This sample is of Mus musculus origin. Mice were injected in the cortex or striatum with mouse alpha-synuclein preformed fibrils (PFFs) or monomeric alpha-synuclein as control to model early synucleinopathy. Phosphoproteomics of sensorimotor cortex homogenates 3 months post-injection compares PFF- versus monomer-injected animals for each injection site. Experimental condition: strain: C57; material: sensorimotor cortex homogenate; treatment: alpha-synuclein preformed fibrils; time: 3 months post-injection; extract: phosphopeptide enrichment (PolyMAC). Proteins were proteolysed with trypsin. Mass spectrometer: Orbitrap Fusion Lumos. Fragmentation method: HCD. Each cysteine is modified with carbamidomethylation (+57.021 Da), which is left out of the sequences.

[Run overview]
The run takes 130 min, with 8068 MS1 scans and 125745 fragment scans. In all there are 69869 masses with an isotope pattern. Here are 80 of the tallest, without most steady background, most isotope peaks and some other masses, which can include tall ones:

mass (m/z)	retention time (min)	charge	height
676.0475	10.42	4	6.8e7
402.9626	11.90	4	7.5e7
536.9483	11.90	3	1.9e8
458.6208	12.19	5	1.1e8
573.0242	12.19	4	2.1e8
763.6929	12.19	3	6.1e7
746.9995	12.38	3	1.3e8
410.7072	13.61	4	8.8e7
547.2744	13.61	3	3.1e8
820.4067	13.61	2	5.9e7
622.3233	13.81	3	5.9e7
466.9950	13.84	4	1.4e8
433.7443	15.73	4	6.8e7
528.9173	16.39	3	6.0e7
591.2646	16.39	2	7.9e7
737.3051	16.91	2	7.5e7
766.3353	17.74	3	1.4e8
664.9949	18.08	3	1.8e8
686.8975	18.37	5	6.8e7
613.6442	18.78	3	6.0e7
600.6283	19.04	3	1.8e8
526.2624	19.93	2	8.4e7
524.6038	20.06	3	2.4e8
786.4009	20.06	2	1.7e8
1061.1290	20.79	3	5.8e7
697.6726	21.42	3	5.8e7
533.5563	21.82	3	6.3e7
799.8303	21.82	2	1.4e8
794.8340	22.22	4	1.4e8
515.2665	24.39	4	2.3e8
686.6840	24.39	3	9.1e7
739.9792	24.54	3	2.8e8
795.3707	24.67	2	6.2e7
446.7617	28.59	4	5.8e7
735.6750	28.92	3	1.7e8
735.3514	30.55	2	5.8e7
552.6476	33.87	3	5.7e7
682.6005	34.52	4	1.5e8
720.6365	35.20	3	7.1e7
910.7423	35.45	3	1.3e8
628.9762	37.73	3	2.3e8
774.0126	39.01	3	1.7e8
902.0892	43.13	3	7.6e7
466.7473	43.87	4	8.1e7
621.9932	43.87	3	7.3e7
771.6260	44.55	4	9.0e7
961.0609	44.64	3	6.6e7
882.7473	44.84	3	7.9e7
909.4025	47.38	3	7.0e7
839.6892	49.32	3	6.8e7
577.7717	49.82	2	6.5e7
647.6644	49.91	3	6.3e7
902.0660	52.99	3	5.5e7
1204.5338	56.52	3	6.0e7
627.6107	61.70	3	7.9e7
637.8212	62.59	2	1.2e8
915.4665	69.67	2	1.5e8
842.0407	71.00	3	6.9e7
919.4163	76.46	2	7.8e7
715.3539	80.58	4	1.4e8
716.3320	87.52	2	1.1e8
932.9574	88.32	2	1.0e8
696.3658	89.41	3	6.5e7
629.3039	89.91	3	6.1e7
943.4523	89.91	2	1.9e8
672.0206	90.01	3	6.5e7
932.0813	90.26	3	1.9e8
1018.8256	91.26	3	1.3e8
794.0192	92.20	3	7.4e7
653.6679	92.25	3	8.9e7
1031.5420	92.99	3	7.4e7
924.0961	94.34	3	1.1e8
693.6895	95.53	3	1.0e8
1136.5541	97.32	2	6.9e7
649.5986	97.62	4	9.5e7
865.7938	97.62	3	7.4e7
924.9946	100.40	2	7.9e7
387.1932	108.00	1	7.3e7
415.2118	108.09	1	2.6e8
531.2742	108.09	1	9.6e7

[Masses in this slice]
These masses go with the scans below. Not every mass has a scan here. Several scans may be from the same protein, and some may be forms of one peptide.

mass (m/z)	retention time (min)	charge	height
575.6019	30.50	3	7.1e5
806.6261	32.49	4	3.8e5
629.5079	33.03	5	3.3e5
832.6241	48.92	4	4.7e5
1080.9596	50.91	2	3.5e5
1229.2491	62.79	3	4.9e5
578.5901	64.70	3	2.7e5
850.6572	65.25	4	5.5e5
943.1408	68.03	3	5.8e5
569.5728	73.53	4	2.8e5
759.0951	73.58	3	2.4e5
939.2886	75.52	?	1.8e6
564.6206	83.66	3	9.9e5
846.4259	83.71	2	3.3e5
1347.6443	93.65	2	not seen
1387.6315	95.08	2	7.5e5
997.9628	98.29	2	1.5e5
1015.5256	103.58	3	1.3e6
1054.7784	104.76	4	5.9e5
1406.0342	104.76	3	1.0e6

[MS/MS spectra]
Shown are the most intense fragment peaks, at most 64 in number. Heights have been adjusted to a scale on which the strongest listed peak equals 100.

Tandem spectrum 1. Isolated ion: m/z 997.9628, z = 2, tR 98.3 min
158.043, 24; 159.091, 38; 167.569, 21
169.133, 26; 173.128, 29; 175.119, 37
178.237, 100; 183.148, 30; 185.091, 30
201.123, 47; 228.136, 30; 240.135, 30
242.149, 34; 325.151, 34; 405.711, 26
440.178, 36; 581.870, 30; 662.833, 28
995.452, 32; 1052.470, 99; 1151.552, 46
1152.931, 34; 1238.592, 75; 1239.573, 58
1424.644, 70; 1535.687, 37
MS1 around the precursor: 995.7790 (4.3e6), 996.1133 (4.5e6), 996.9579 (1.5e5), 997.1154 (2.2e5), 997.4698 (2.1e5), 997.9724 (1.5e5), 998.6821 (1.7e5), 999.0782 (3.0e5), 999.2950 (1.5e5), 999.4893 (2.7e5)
Shortlist:
- ENVDIWSVGCIMGEMVR (90%)
Ions assigned:
159.091	immonium W
175.119	y1
325.151	b3-H2O
440.178	b4-H2O
995.452	y8
1052.470	y9
1151.552	y10
1238.592	y11
1424.644	y12

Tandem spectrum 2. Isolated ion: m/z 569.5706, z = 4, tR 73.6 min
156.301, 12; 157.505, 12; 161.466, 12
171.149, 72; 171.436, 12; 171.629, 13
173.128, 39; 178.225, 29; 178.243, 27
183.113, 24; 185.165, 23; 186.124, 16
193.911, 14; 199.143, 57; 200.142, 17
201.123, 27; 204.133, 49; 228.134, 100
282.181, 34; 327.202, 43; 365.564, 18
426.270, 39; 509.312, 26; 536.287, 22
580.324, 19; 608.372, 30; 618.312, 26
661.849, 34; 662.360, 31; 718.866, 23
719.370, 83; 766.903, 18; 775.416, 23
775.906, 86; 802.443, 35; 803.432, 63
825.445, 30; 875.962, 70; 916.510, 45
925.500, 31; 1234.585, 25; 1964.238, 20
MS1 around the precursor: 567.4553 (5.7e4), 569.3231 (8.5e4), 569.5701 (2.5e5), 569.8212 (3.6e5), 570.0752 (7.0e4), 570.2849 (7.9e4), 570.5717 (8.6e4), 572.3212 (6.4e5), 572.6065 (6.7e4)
Shortlist:
- VQVVVTVLDYDKIGKN(deam)DAIGK (90%)
Ions assigned:
171.149	internal VV-CO
173.128	internal VT-CO
183.113	internal VT-H2O
186.124	y2-H2O
199.143	internal VV
200.142	a2
201.123	internal VT
204.133	y2
228.134	b2
327.202	b3
426.270	b4
580.324	y11^2+
608.372	b6-H2O
618.312	y6
661.849	y12^2+
719.370	y13^2+
766.903	y14-H2O^2+
775.906	y14^2+
803.432	y8
825.445	y15^2+
875.962	y16^2+
916.510	y9
925.500	y17^2+

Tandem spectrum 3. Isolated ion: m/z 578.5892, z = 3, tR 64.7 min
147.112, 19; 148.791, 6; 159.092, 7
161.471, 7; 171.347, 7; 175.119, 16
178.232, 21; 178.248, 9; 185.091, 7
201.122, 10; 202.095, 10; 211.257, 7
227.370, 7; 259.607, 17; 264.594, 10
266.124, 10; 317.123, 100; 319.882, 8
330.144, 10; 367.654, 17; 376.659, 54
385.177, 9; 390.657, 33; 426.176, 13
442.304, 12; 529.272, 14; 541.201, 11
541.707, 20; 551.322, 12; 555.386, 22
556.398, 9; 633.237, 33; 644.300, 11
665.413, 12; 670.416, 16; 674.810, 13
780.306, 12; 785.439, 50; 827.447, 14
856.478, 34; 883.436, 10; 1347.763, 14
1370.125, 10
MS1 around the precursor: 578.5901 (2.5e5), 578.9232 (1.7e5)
Shortlist:
- HQHDDFADDIS(ph)LLK (99%)
Ions assigned:
147.112	y1
202.095	b3^2+
259.607	b4^2+
266.124	b2
317.123	b5^2+
385.177	b3-H2O
390.657	b6^2+
426.176	b7^2+
442.304	y4-H3PO4
541.201	b9^2+
555.386	y5-H3PO4
633.237	b5
670.416	y6-H3PO4
780.306	b6
785.439	y7-H3PO4
856.478	y8-H3PO4

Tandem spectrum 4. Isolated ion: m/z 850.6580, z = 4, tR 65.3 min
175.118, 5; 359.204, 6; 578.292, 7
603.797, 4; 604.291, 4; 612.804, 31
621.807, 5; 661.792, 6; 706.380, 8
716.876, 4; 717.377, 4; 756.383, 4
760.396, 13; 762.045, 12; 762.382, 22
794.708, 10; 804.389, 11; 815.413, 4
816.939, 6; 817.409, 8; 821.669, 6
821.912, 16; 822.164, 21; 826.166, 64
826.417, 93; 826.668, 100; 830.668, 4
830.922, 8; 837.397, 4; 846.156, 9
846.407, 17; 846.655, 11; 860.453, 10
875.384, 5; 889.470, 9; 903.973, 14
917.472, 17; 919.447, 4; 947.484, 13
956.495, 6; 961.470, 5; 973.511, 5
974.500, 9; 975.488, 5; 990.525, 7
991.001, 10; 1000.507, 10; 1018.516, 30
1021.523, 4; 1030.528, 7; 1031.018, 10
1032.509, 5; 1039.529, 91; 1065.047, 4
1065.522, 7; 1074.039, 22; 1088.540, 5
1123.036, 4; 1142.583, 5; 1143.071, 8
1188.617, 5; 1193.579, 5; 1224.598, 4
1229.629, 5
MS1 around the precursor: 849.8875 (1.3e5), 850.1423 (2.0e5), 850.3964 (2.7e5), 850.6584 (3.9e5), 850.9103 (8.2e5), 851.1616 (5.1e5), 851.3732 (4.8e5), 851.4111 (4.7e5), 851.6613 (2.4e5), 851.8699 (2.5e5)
Shortlist:
- RMAMGVSALTHS(ph)PSSSSISSVSSVASSVGGRPSR (90%)
Ions assigned:
175.118	y1
359.204	y3
578.292	b11^2+
612.804	b12-H3PO4^2+
661.792	b12^2+
716.876	y15^2+
717.377	y15^2+ 13C
760.396	y16^2+
794.708	y24^3+
804.389	b8
816.939	y17^2+
826.166	precursor-H3PO4^4+
826.417	precursor-H3PO4^4+ 13C
826.668	precursor-H3PO4^4+ 13C2
846.156	precursor-H2O^4+
846.407	precursor-NH3^4+
846.655	precursor-NH3^4+ 13C
860.453	y18^2+
875.384	b17-H2O^2+
889.470	a9
903.973	y19^2+
917.472	b9
947.484	y20^2+
956.495	y10-NH3
973.511	y10
990.525	a10
991.001	y21^2+
1000.507	b10-H2O
1018.516	b10
1030.528	y22-H2O^2+
1031.018	y22-NH3^2+
1039.529	y22^2+
1074.039	y23-H3PO4^2+
1123.036	y23^2+
1142.583	y12-NH3
1224.598	b12-H3PO4
1229.629	y13-NH3

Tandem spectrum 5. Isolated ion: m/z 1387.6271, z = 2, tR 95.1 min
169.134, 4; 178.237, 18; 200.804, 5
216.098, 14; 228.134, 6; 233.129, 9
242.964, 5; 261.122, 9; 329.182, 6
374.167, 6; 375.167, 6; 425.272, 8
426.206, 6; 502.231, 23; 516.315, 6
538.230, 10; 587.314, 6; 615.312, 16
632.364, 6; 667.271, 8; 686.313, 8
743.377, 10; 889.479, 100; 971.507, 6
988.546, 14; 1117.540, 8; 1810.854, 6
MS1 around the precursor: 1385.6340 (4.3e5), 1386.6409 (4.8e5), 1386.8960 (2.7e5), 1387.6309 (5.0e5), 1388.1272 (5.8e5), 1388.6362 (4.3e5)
Shortlist:
- NTLNPYYNESFS(ph)FEVPFEQIQK (45%)
- NTLNPYYNES(ph)FSFEVPFEQIQK (35%)
- NTLNPYY(ph)NESFSFEVPFEQIQK (5%)
Ions assigned (best match):
216.098	b2
228.134	internal LN
233.129	internal PY-CO
261.122	internal PY
329.182	b3
375.167	internal NPY
502.231	internal PFEQ
516.315	y4
538.230	internal NPYY
615.312	internal PFEQI
667.271	internal PYYNE
686.313	b6-NH3
743.377	internal PFEQIQ
889.479	y7
988.546	y8
1810.854	y15-H3PO4

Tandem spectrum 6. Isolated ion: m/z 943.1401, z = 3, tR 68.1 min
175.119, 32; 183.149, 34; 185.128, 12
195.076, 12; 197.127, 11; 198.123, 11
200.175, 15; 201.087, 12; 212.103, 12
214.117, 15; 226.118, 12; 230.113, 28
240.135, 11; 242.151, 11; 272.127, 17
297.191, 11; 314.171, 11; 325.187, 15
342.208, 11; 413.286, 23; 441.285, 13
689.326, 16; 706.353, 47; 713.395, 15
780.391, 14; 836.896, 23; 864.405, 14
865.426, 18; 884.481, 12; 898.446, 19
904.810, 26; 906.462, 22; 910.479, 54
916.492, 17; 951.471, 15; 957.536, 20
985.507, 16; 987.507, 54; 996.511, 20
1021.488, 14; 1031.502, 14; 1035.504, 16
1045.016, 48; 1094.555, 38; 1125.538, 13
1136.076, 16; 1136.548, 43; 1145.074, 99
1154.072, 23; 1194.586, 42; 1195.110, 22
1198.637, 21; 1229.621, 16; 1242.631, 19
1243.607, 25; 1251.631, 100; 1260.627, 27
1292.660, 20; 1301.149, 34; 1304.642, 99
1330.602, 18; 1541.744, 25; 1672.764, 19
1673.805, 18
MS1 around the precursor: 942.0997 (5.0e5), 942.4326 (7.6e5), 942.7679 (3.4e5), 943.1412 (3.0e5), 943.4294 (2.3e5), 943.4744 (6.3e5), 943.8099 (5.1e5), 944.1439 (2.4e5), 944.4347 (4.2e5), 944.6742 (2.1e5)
Shortlist:
- KVNVTVDYIRPAS(ph)PATETVPAFSER (99%)
Ions assigned:
175.119	y1
197.127	internal VP
200.175	a2
214.117	internal VN
325.187	b3-NH3
342.208	b3
413.286	a4
441.285	b4
689.326	y6-NH3
706.353	y6
713.395	b13-H3PO4^2+
906.462	y8
910.479	precursor-H3PO4^3+
987.507	y18-H3PO4^2+
1035.504	y9
1045.016	y19-H3PO4^2+
1094.555	y20-H3PO4^2+
1136.548	y10
1145.074	y21-H3PO4^2+
1243.607	y22^2+
1251.631	y23-H3PO4^2+
1301.149	y24-H3PO4^2+
1304.642	y12
1541.744	y15-H3PO4

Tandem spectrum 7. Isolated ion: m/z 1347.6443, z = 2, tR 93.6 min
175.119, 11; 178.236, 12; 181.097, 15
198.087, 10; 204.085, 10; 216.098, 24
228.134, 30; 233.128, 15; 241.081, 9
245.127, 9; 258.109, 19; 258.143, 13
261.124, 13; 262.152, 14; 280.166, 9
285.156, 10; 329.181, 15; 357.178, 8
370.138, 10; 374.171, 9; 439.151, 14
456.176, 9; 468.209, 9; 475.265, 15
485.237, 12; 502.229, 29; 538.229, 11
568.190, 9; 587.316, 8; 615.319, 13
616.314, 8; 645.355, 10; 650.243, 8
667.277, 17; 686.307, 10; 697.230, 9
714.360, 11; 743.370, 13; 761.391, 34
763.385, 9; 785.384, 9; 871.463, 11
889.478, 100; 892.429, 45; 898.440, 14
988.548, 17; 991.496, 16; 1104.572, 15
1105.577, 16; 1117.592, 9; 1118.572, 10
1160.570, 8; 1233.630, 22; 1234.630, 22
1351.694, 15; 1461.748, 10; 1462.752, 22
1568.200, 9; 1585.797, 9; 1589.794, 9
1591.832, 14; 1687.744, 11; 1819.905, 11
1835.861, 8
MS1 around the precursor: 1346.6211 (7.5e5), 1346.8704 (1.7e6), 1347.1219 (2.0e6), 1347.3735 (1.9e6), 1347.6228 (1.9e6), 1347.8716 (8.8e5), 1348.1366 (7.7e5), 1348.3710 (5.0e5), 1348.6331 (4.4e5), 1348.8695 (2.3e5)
Shortlist:
- NTLNPYYNESFSFEVPFEQIQK (90%)
Ions assigned:
198.087	b2-H2O
216.098	b2
258.143	y2-NH3
329.181	b3
374.171	internal PFE
502.229	internal PFEQ
538.229	internal NPYY
615.319	internal PFEQI
645.355	y5
667.277	internal PYYNE
686.307	b6-NH3
743.370	internal PFEQIQ
871.463	y7-H2O
889.478	y7
988.548	y8
1117.592	y9
1351.694	y11
1585.797	y13

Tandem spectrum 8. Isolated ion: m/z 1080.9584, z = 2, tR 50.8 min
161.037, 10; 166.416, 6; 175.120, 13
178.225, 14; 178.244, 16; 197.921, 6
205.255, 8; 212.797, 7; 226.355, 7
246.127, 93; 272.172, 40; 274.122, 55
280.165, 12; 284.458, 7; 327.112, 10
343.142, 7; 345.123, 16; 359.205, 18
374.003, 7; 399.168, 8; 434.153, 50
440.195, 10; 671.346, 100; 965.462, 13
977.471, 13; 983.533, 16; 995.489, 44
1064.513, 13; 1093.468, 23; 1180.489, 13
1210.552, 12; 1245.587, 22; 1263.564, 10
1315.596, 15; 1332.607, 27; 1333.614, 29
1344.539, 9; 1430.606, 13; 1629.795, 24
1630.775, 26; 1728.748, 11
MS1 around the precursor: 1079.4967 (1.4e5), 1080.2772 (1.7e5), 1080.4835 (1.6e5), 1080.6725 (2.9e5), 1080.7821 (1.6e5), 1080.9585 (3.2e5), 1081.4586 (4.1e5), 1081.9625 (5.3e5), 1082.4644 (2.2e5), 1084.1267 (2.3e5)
Shortlist:
- CICPSLSYSPASS(ph)PQSSPR (90%)
- CICPSLSYSPAS(ph)SPQSSPR (10%)
Ions assigned (best match):
175.120	y1
246.127	a2
272.172	y2
274.122	b2
327.112	internal CPS-H2O
345.123	internal CPS
359.205	y3
434.153	b3
671.346	y6
995.489	y10-H3PO4
1093.468	y10
1180.489	y11
1245.587	y12-H3PO4
1332.607	y13-H3PO4
1333.614	y13-H3PO4 13C
1430.606	y13
1629.795	y16-H3PO4

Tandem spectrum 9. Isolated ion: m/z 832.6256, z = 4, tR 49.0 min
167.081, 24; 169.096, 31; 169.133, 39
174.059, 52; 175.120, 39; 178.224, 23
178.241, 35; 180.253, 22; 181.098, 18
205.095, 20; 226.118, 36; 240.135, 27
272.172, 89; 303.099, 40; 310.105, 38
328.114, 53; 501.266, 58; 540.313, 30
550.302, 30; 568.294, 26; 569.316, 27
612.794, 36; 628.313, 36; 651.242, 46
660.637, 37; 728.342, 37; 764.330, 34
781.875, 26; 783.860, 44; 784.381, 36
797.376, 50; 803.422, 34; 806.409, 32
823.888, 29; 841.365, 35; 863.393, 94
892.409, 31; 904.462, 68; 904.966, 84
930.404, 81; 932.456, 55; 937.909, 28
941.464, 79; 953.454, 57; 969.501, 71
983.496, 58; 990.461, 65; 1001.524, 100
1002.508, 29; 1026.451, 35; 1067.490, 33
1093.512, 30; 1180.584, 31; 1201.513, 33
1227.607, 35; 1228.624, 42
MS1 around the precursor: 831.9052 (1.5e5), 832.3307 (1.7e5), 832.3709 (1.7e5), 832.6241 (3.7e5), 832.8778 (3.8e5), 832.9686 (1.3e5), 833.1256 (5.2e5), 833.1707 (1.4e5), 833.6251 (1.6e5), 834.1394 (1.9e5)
Shortlist:
- APQASICSDVDGFPTSQATS(ph)PEPGKKDEEAK (60%)
- APQASICSDVDGFPTSQAT(ph)SPEPGKKDEEAK (20%)
- APQASICSDVDGFPTS(ph)QATSPEPGKKDEEAK (10%)
Ions assigned (best match):
169.096	b2
501.266	y9^2+
550.302	b6-H2O
660.637	y18^3+
728.342	b7
783.860	y14^2+
797.376	b8-H2O
904.462	y8
930.404	b9
941.464	y18-H3PO4^2+
983.496	y9-H2O
990.461	y18^2+
1001.524	y9
1201.513	b12
1227.607	y11

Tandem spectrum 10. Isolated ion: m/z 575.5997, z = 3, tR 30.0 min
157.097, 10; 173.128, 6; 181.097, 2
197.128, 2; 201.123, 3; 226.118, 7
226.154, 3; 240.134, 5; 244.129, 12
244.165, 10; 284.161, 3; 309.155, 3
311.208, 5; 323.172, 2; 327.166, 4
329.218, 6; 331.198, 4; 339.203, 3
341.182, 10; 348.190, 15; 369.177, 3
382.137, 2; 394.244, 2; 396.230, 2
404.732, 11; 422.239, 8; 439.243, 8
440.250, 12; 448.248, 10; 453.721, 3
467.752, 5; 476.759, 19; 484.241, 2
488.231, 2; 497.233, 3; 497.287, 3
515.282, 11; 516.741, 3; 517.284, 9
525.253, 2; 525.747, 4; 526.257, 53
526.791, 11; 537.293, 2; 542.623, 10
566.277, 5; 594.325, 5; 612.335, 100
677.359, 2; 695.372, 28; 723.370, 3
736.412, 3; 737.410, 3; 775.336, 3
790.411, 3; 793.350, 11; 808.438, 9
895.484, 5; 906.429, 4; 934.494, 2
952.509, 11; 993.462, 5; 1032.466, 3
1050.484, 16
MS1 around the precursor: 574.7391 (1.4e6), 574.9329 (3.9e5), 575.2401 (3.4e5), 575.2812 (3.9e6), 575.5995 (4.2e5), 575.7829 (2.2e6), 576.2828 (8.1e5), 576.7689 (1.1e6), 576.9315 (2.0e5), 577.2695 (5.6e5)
Shortlist:
- APGNGDGGSTSETPQPPR (60%)
Ions assigned:
226.118	b3
348.190	y6^2+
594.325	y5
677.359	y6-H2O
695.372	y6

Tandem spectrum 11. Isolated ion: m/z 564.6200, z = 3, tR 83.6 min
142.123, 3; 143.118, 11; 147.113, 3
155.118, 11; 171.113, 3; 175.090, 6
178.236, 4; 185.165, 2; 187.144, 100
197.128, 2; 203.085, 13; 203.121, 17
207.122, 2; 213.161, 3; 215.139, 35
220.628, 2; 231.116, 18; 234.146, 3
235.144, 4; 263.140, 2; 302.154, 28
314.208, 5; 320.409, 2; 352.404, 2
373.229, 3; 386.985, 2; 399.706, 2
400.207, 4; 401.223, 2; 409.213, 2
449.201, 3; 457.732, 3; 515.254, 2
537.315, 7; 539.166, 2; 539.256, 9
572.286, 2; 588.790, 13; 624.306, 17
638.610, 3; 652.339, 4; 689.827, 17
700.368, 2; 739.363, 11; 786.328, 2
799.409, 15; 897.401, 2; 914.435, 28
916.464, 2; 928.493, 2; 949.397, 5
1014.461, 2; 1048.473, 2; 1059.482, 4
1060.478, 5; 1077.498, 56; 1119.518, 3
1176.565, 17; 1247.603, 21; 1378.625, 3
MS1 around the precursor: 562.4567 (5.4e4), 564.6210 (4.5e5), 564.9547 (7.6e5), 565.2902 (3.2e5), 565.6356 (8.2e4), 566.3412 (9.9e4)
Shortlist:
- TLVMAVYDFDRFSK (99%)
Ions assigned:
143.118	internal AV-CO
147.113	y1
171.113	internal AV
175.090	internal MA-CO
185.165	internal LV-CO
187.144	a2
197.128	b2-H2O
203.085	internal MA
203.121	internal VM-CO
213.161	internal LV
215.139	b2
231.116	internal VM
234.146	y2
235.144	internal VY-CO
263.140	internal VY
302.154	internal VMA
314.208	b3
400.207	y6^2+
401.223	internal VMAV
449.201	internal AVYD
537.315	y4
539.256	y8^2+
588.790	y9^2+
624.306	y10^2+
652.339	y5
689.827	y11^2+
739.363	y12^2+
799.409	y6
897.401	y7-NH3
914.435	y7
1059.482	y8-H2O
1060.478	y8-NH3
1077.498	y8
1176.565	y9
1247.603	y10

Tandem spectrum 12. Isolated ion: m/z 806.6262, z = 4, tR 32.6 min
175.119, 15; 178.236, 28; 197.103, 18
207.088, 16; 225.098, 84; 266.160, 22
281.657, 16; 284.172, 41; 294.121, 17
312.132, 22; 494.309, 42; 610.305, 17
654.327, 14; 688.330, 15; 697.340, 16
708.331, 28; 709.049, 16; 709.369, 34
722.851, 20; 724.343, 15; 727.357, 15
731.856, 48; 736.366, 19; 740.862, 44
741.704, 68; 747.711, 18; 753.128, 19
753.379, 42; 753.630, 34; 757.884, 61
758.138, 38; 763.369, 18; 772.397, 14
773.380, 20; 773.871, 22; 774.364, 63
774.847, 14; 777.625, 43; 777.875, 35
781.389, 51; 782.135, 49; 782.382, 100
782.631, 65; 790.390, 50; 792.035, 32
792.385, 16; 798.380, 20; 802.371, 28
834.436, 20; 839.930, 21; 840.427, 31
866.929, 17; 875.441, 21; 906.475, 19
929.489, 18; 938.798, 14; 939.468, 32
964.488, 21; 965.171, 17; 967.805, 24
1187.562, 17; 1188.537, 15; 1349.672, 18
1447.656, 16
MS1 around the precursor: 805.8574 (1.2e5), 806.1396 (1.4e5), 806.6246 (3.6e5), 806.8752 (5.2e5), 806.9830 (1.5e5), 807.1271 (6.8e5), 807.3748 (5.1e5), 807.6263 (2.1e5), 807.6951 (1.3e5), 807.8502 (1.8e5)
Shortlist:
- HSSPVGRPSVGSASSSVVASTSGS(ph)KEGS(ph)PLHK (40%)
- HSSPVGRPSVGSASSSVVASTS(ph)GSKEGS(ph)PLHK (25%)
- HSSPVGRPSVGSASSSVVASTS(ph)GS(ph)KEGSPLHK (5%)
- HSSPVGRPSVGSASSSVVAS(ph)TSGSKEGS(ph)PLHK (5%)
Ions assigned (best match):
197.103	a2
207.088	b2-H2O
225.098	b2
266.160	y2-H2O
284.172	y2
294.121	b3-H2O
312.132	b3
494.309	y4
610.305	b13^2+
688.330	b15-H2O^2+
697.340	b15^2+
724.343	y14-H3PO4^2+
731.856	b16-H2O^2+
740.862	b16^2+
773.871	y15-H3PO4^2+
781.389	b17-H2O^2+
782.135	precursor-H3PO4^4+
782.382	precursor-H3PO4^4+ 13C
782.631	precursor-H3PO4^4+ 13C2
790.390	b17^2+
802.371	precursor-NH3^4+
839.930	b18^2+
840.427	b18^2+ 13C
866.929	b19-NH3^2+
875.441	b19^2+
1188.537	y11-H3PO4
1447.656	y14-H3PO4

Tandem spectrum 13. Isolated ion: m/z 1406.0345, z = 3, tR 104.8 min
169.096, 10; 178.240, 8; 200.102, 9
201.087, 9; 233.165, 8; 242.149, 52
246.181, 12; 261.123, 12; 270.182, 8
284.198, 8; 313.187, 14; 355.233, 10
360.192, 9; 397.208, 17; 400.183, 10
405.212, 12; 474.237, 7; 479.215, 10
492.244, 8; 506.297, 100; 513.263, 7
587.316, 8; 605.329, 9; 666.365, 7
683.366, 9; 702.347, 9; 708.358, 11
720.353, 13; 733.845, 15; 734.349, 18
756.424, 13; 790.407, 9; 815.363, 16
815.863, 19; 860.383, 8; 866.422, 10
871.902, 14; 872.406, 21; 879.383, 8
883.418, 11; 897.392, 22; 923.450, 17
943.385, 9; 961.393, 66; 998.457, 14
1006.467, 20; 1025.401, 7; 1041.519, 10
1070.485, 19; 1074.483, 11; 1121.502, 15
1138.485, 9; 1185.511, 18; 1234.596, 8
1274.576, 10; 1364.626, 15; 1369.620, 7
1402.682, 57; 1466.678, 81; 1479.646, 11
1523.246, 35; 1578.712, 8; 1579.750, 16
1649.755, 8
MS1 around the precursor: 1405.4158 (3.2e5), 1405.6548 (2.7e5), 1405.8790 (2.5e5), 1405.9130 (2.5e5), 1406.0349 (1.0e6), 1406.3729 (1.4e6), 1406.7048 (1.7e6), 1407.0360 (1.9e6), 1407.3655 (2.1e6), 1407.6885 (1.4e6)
Shortlist:
- LQYSLDYDFQNNQLLVGIIQAAELPALDM(ox)GGTSDPYVK (90%)
Ions assigned:
169.096	internal PA
200.102	internal QA
201.087	internal AE
242.149	b2
246.181	y2
261.123	internal PY
270.182	internal LVG
284.198	internal GII
313.187	internal IQA
355.233	internal QLL
360.192	internal PYV
397.208	internal PALD
400.183	internal QAAE
405.212	b3
474.237	b4-H2O
479.215	internal YSLD
492.244	b4
506.297	y4
587.316	b5-H2O
605.329	b5
702.347	b6-H2O
708.358	y6
720.353	b6
733.845	y14^2+
734.349	y14^2+ 13C
866.422	y8
883.418	b7
923.450	y9
998.457	b8
1070.485	y10
1121.502	y11-CH4SO
1185.511	y11
1234.596	y12-CH4SO
1369.620	y13
1402.682	y14-CH4SO
1466.678	y14
1579.750	y15

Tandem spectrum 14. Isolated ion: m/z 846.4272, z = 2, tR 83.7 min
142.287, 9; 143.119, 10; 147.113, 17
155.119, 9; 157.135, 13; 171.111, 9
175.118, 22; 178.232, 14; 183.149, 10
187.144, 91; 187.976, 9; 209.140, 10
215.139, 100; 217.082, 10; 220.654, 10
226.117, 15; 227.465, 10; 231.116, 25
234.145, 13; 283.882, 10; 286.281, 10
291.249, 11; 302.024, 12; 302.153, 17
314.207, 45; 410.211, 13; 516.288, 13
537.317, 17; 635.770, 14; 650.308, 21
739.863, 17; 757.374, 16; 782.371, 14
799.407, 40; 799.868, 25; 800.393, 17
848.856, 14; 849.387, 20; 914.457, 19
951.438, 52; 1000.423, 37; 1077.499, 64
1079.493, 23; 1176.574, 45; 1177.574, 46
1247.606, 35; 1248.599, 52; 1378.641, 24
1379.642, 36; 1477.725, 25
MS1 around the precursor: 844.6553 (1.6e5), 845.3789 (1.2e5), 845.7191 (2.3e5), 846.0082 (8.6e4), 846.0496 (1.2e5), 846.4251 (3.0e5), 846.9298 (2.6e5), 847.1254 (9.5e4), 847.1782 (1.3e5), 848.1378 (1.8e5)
Same neutral mass as scan 11, in a different charge state and at about the same time. The peaks in common include scan 11's b3, y1, y2, y4, y6, y8, y9 and y10.
Shortlist:
- TLVMAVYDFDRFSK (99%)
Ions assigned:
143.119	internal AV-CO
147.113	y1
171.111	internal AV
187.144	a2
215.139	b2
231.116	internal VM
234.145	y2
302.153	internal VMA
314.207	b3
516.288	b5
537.317	y4
782.371	y6-NH3
799.407	y6
1077.499	y8
1176.574	y9
1177.574	y9 13C
1247.606	y10
1248.599	y10 13C
1378.641	y11
1379.642	y11 13C
1477.725	y12

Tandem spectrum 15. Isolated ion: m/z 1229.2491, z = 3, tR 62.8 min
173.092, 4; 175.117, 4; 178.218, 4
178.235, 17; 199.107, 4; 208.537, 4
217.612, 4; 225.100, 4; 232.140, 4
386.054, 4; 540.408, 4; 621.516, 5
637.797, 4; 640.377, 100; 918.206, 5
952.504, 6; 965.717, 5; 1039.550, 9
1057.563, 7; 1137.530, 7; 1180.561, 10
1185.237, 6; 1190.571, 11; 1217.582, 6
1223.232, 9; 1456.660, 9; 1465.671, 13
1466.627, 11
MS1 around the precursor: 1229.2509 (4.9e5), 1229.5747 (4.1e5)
Shortlist:
- QPTAEGSGSDTHSVESLTAQNLSLHSGTAT(ph)PPLTGR via the M+1 peak (30%)
- QPTAEGSGSDTHSVESLTAQNLSLHS(ph)GTATPPLTGR via the M+1 peak (15%)
- QPTAEGSGSDTHSVESLTAQNLSLHSGT(ph)ATPPLTGR via the M+1 peak (10%)
Ions assigned (best match):
173.092	internal TA
175.117	y1
199.107	internal PT
232.140	y2
637.797	y12^2+
640.377	y6
1039.550	y11-H3PO4
1137.530	y11
1223.232	precursor-NH3^3+

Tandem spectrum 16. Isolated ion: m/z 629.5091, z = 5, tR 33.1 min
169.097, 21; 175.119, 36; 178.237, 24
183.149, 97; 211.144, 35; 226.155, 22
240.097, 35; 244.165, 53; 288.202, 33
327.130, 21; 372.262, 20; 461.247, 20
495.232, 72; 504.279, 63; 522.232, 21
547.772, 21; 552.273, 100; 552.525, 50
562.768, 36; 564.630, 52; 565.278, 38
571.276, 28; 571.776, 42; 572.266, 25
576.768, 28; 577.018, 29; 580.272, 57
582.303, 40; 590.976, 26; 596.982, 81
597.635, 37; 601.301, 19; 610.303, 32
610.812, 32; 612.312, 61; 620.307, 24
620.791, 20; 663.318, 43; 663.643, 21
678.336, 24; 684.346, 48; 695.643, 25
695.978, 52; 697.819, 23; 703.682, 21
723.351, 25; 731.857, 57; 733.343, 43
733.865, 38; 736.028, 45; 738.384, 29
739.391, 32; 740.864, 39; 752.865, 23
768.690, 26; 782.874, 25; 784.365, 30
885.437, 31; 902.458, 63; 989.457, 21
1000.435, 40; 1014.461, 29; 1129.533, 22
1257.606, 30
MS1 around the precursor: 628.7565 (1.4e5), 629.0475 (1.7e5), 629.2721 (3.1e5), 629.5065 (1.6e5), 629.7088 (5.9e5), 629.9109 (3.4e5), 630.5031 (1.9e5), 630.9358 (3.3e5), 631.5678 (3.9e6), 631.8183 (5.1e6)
Shortlist:
- HSSPVGRPSVGSASSSVVASTSGSKEGS(ph)PLHK (25%)
- HSSPVGRPSVGSASSSVVAS(ph)TSGSKEGSPLHK (10%)
- HSSPVGRPSVGSASSSVVASTS(ph)GSKEGSPLHK (5%)
- HSSPVGRPSVGSASSSVVASTSGS(ph)KEGSPLHK (5%)
Ions assigned (best match):
565.278	b6
601.301	b13-H2O^2+
610.303	b13^2+
684.346	y14-H3PO4^2+
697.819	y13^2+
731.857	b16-H2O^2+
733.343	y14^2+
740.864	b16^2+
782.874	y15^2+
989.457	y20-H2O^2+

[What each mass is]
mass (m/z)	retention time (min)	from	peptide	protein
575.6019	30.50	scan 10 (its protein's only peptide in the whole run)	APGNGDGGSTSETPQPPR (uncertain)	Morf4l1, if the peptide is right (rests on one peptide)
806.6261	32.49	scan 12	HSSPVGRPSVGSASSSVVASTSGS(ph)KEGS(ph)PLHK (only a guess)	Clip2, if the peptide is right
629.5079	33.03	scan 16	HSSPVGRPSVGSASSSVVASTSGSKEGS(ph)PLHK (only a guess)	Clip2, if the peptide is right
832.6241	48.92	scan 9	APQASICSDVDGFPTSQATS(ph)PEPGKKDEEAK (site uncertain)	Jcad
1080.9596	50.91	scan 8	CICPSLSYSPASS(ph)PQSSPR (site uncertain)	Camkk2
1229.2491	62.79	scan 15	QPTAEGSGSDTHSVESLTAQNLSLHSGTAT(ph)PPLTGR via the M+1 peak (only a guess)	Clip2, if the peptide is right
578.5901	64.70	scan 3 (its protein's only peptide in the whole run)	HQHDDFADDIS(ph)LLK	Bace1 (rests on one peptide)
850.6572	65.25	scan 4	RMAMGVSALTHS(ph)PSSSSISSVSSVASSVGGRPSR	Clip2
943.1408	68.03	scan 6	KVNVTVDYIRPAS(ph)PATETVPAFSER	Snd1
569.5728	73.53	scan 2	VQVVVTVLDYDKIGKN(deam)DAIGK	Syt1
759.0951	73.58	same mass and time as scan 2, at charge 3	VQVVVTVLDYDKIGKN(deam)DAIGK	Syt1
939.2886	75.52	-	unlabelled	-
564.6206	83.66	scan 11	TLVMAVYDFDRFSK	Syt1
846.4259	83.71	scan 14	TLVMAVYDFDRFSK	Syt1
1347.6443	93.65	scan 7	NTLNPYYNESFSFEVPFEQIQK	Syt1
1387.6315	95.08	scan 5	NTLNPYYNESFS(ph)FEVPFEQIQK (site uncertain)	Syt1
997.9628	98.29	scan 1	ENVDIWSVGCIMGEMVR	Mapk10
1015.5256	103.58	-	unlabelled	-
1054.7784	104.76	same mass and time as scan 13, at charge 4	LQYSLDYDFQNNQLLVGIIQAAELPALDM(ox)GGTSDPYVK	Syt1
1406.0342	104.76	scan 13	LQYSLDYDFQNNQLLVGIIQAAELPALDM(ox)GGTSDPYVK	Syt1

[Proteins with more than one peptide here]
- Scans 2, 5, 7, 11, 13 and 14: 4 peptides of Synaptotagmin-1 (Syt1, P46096). These scans cover residues 145-182, 223-236 and 333-375 of its 421 residues.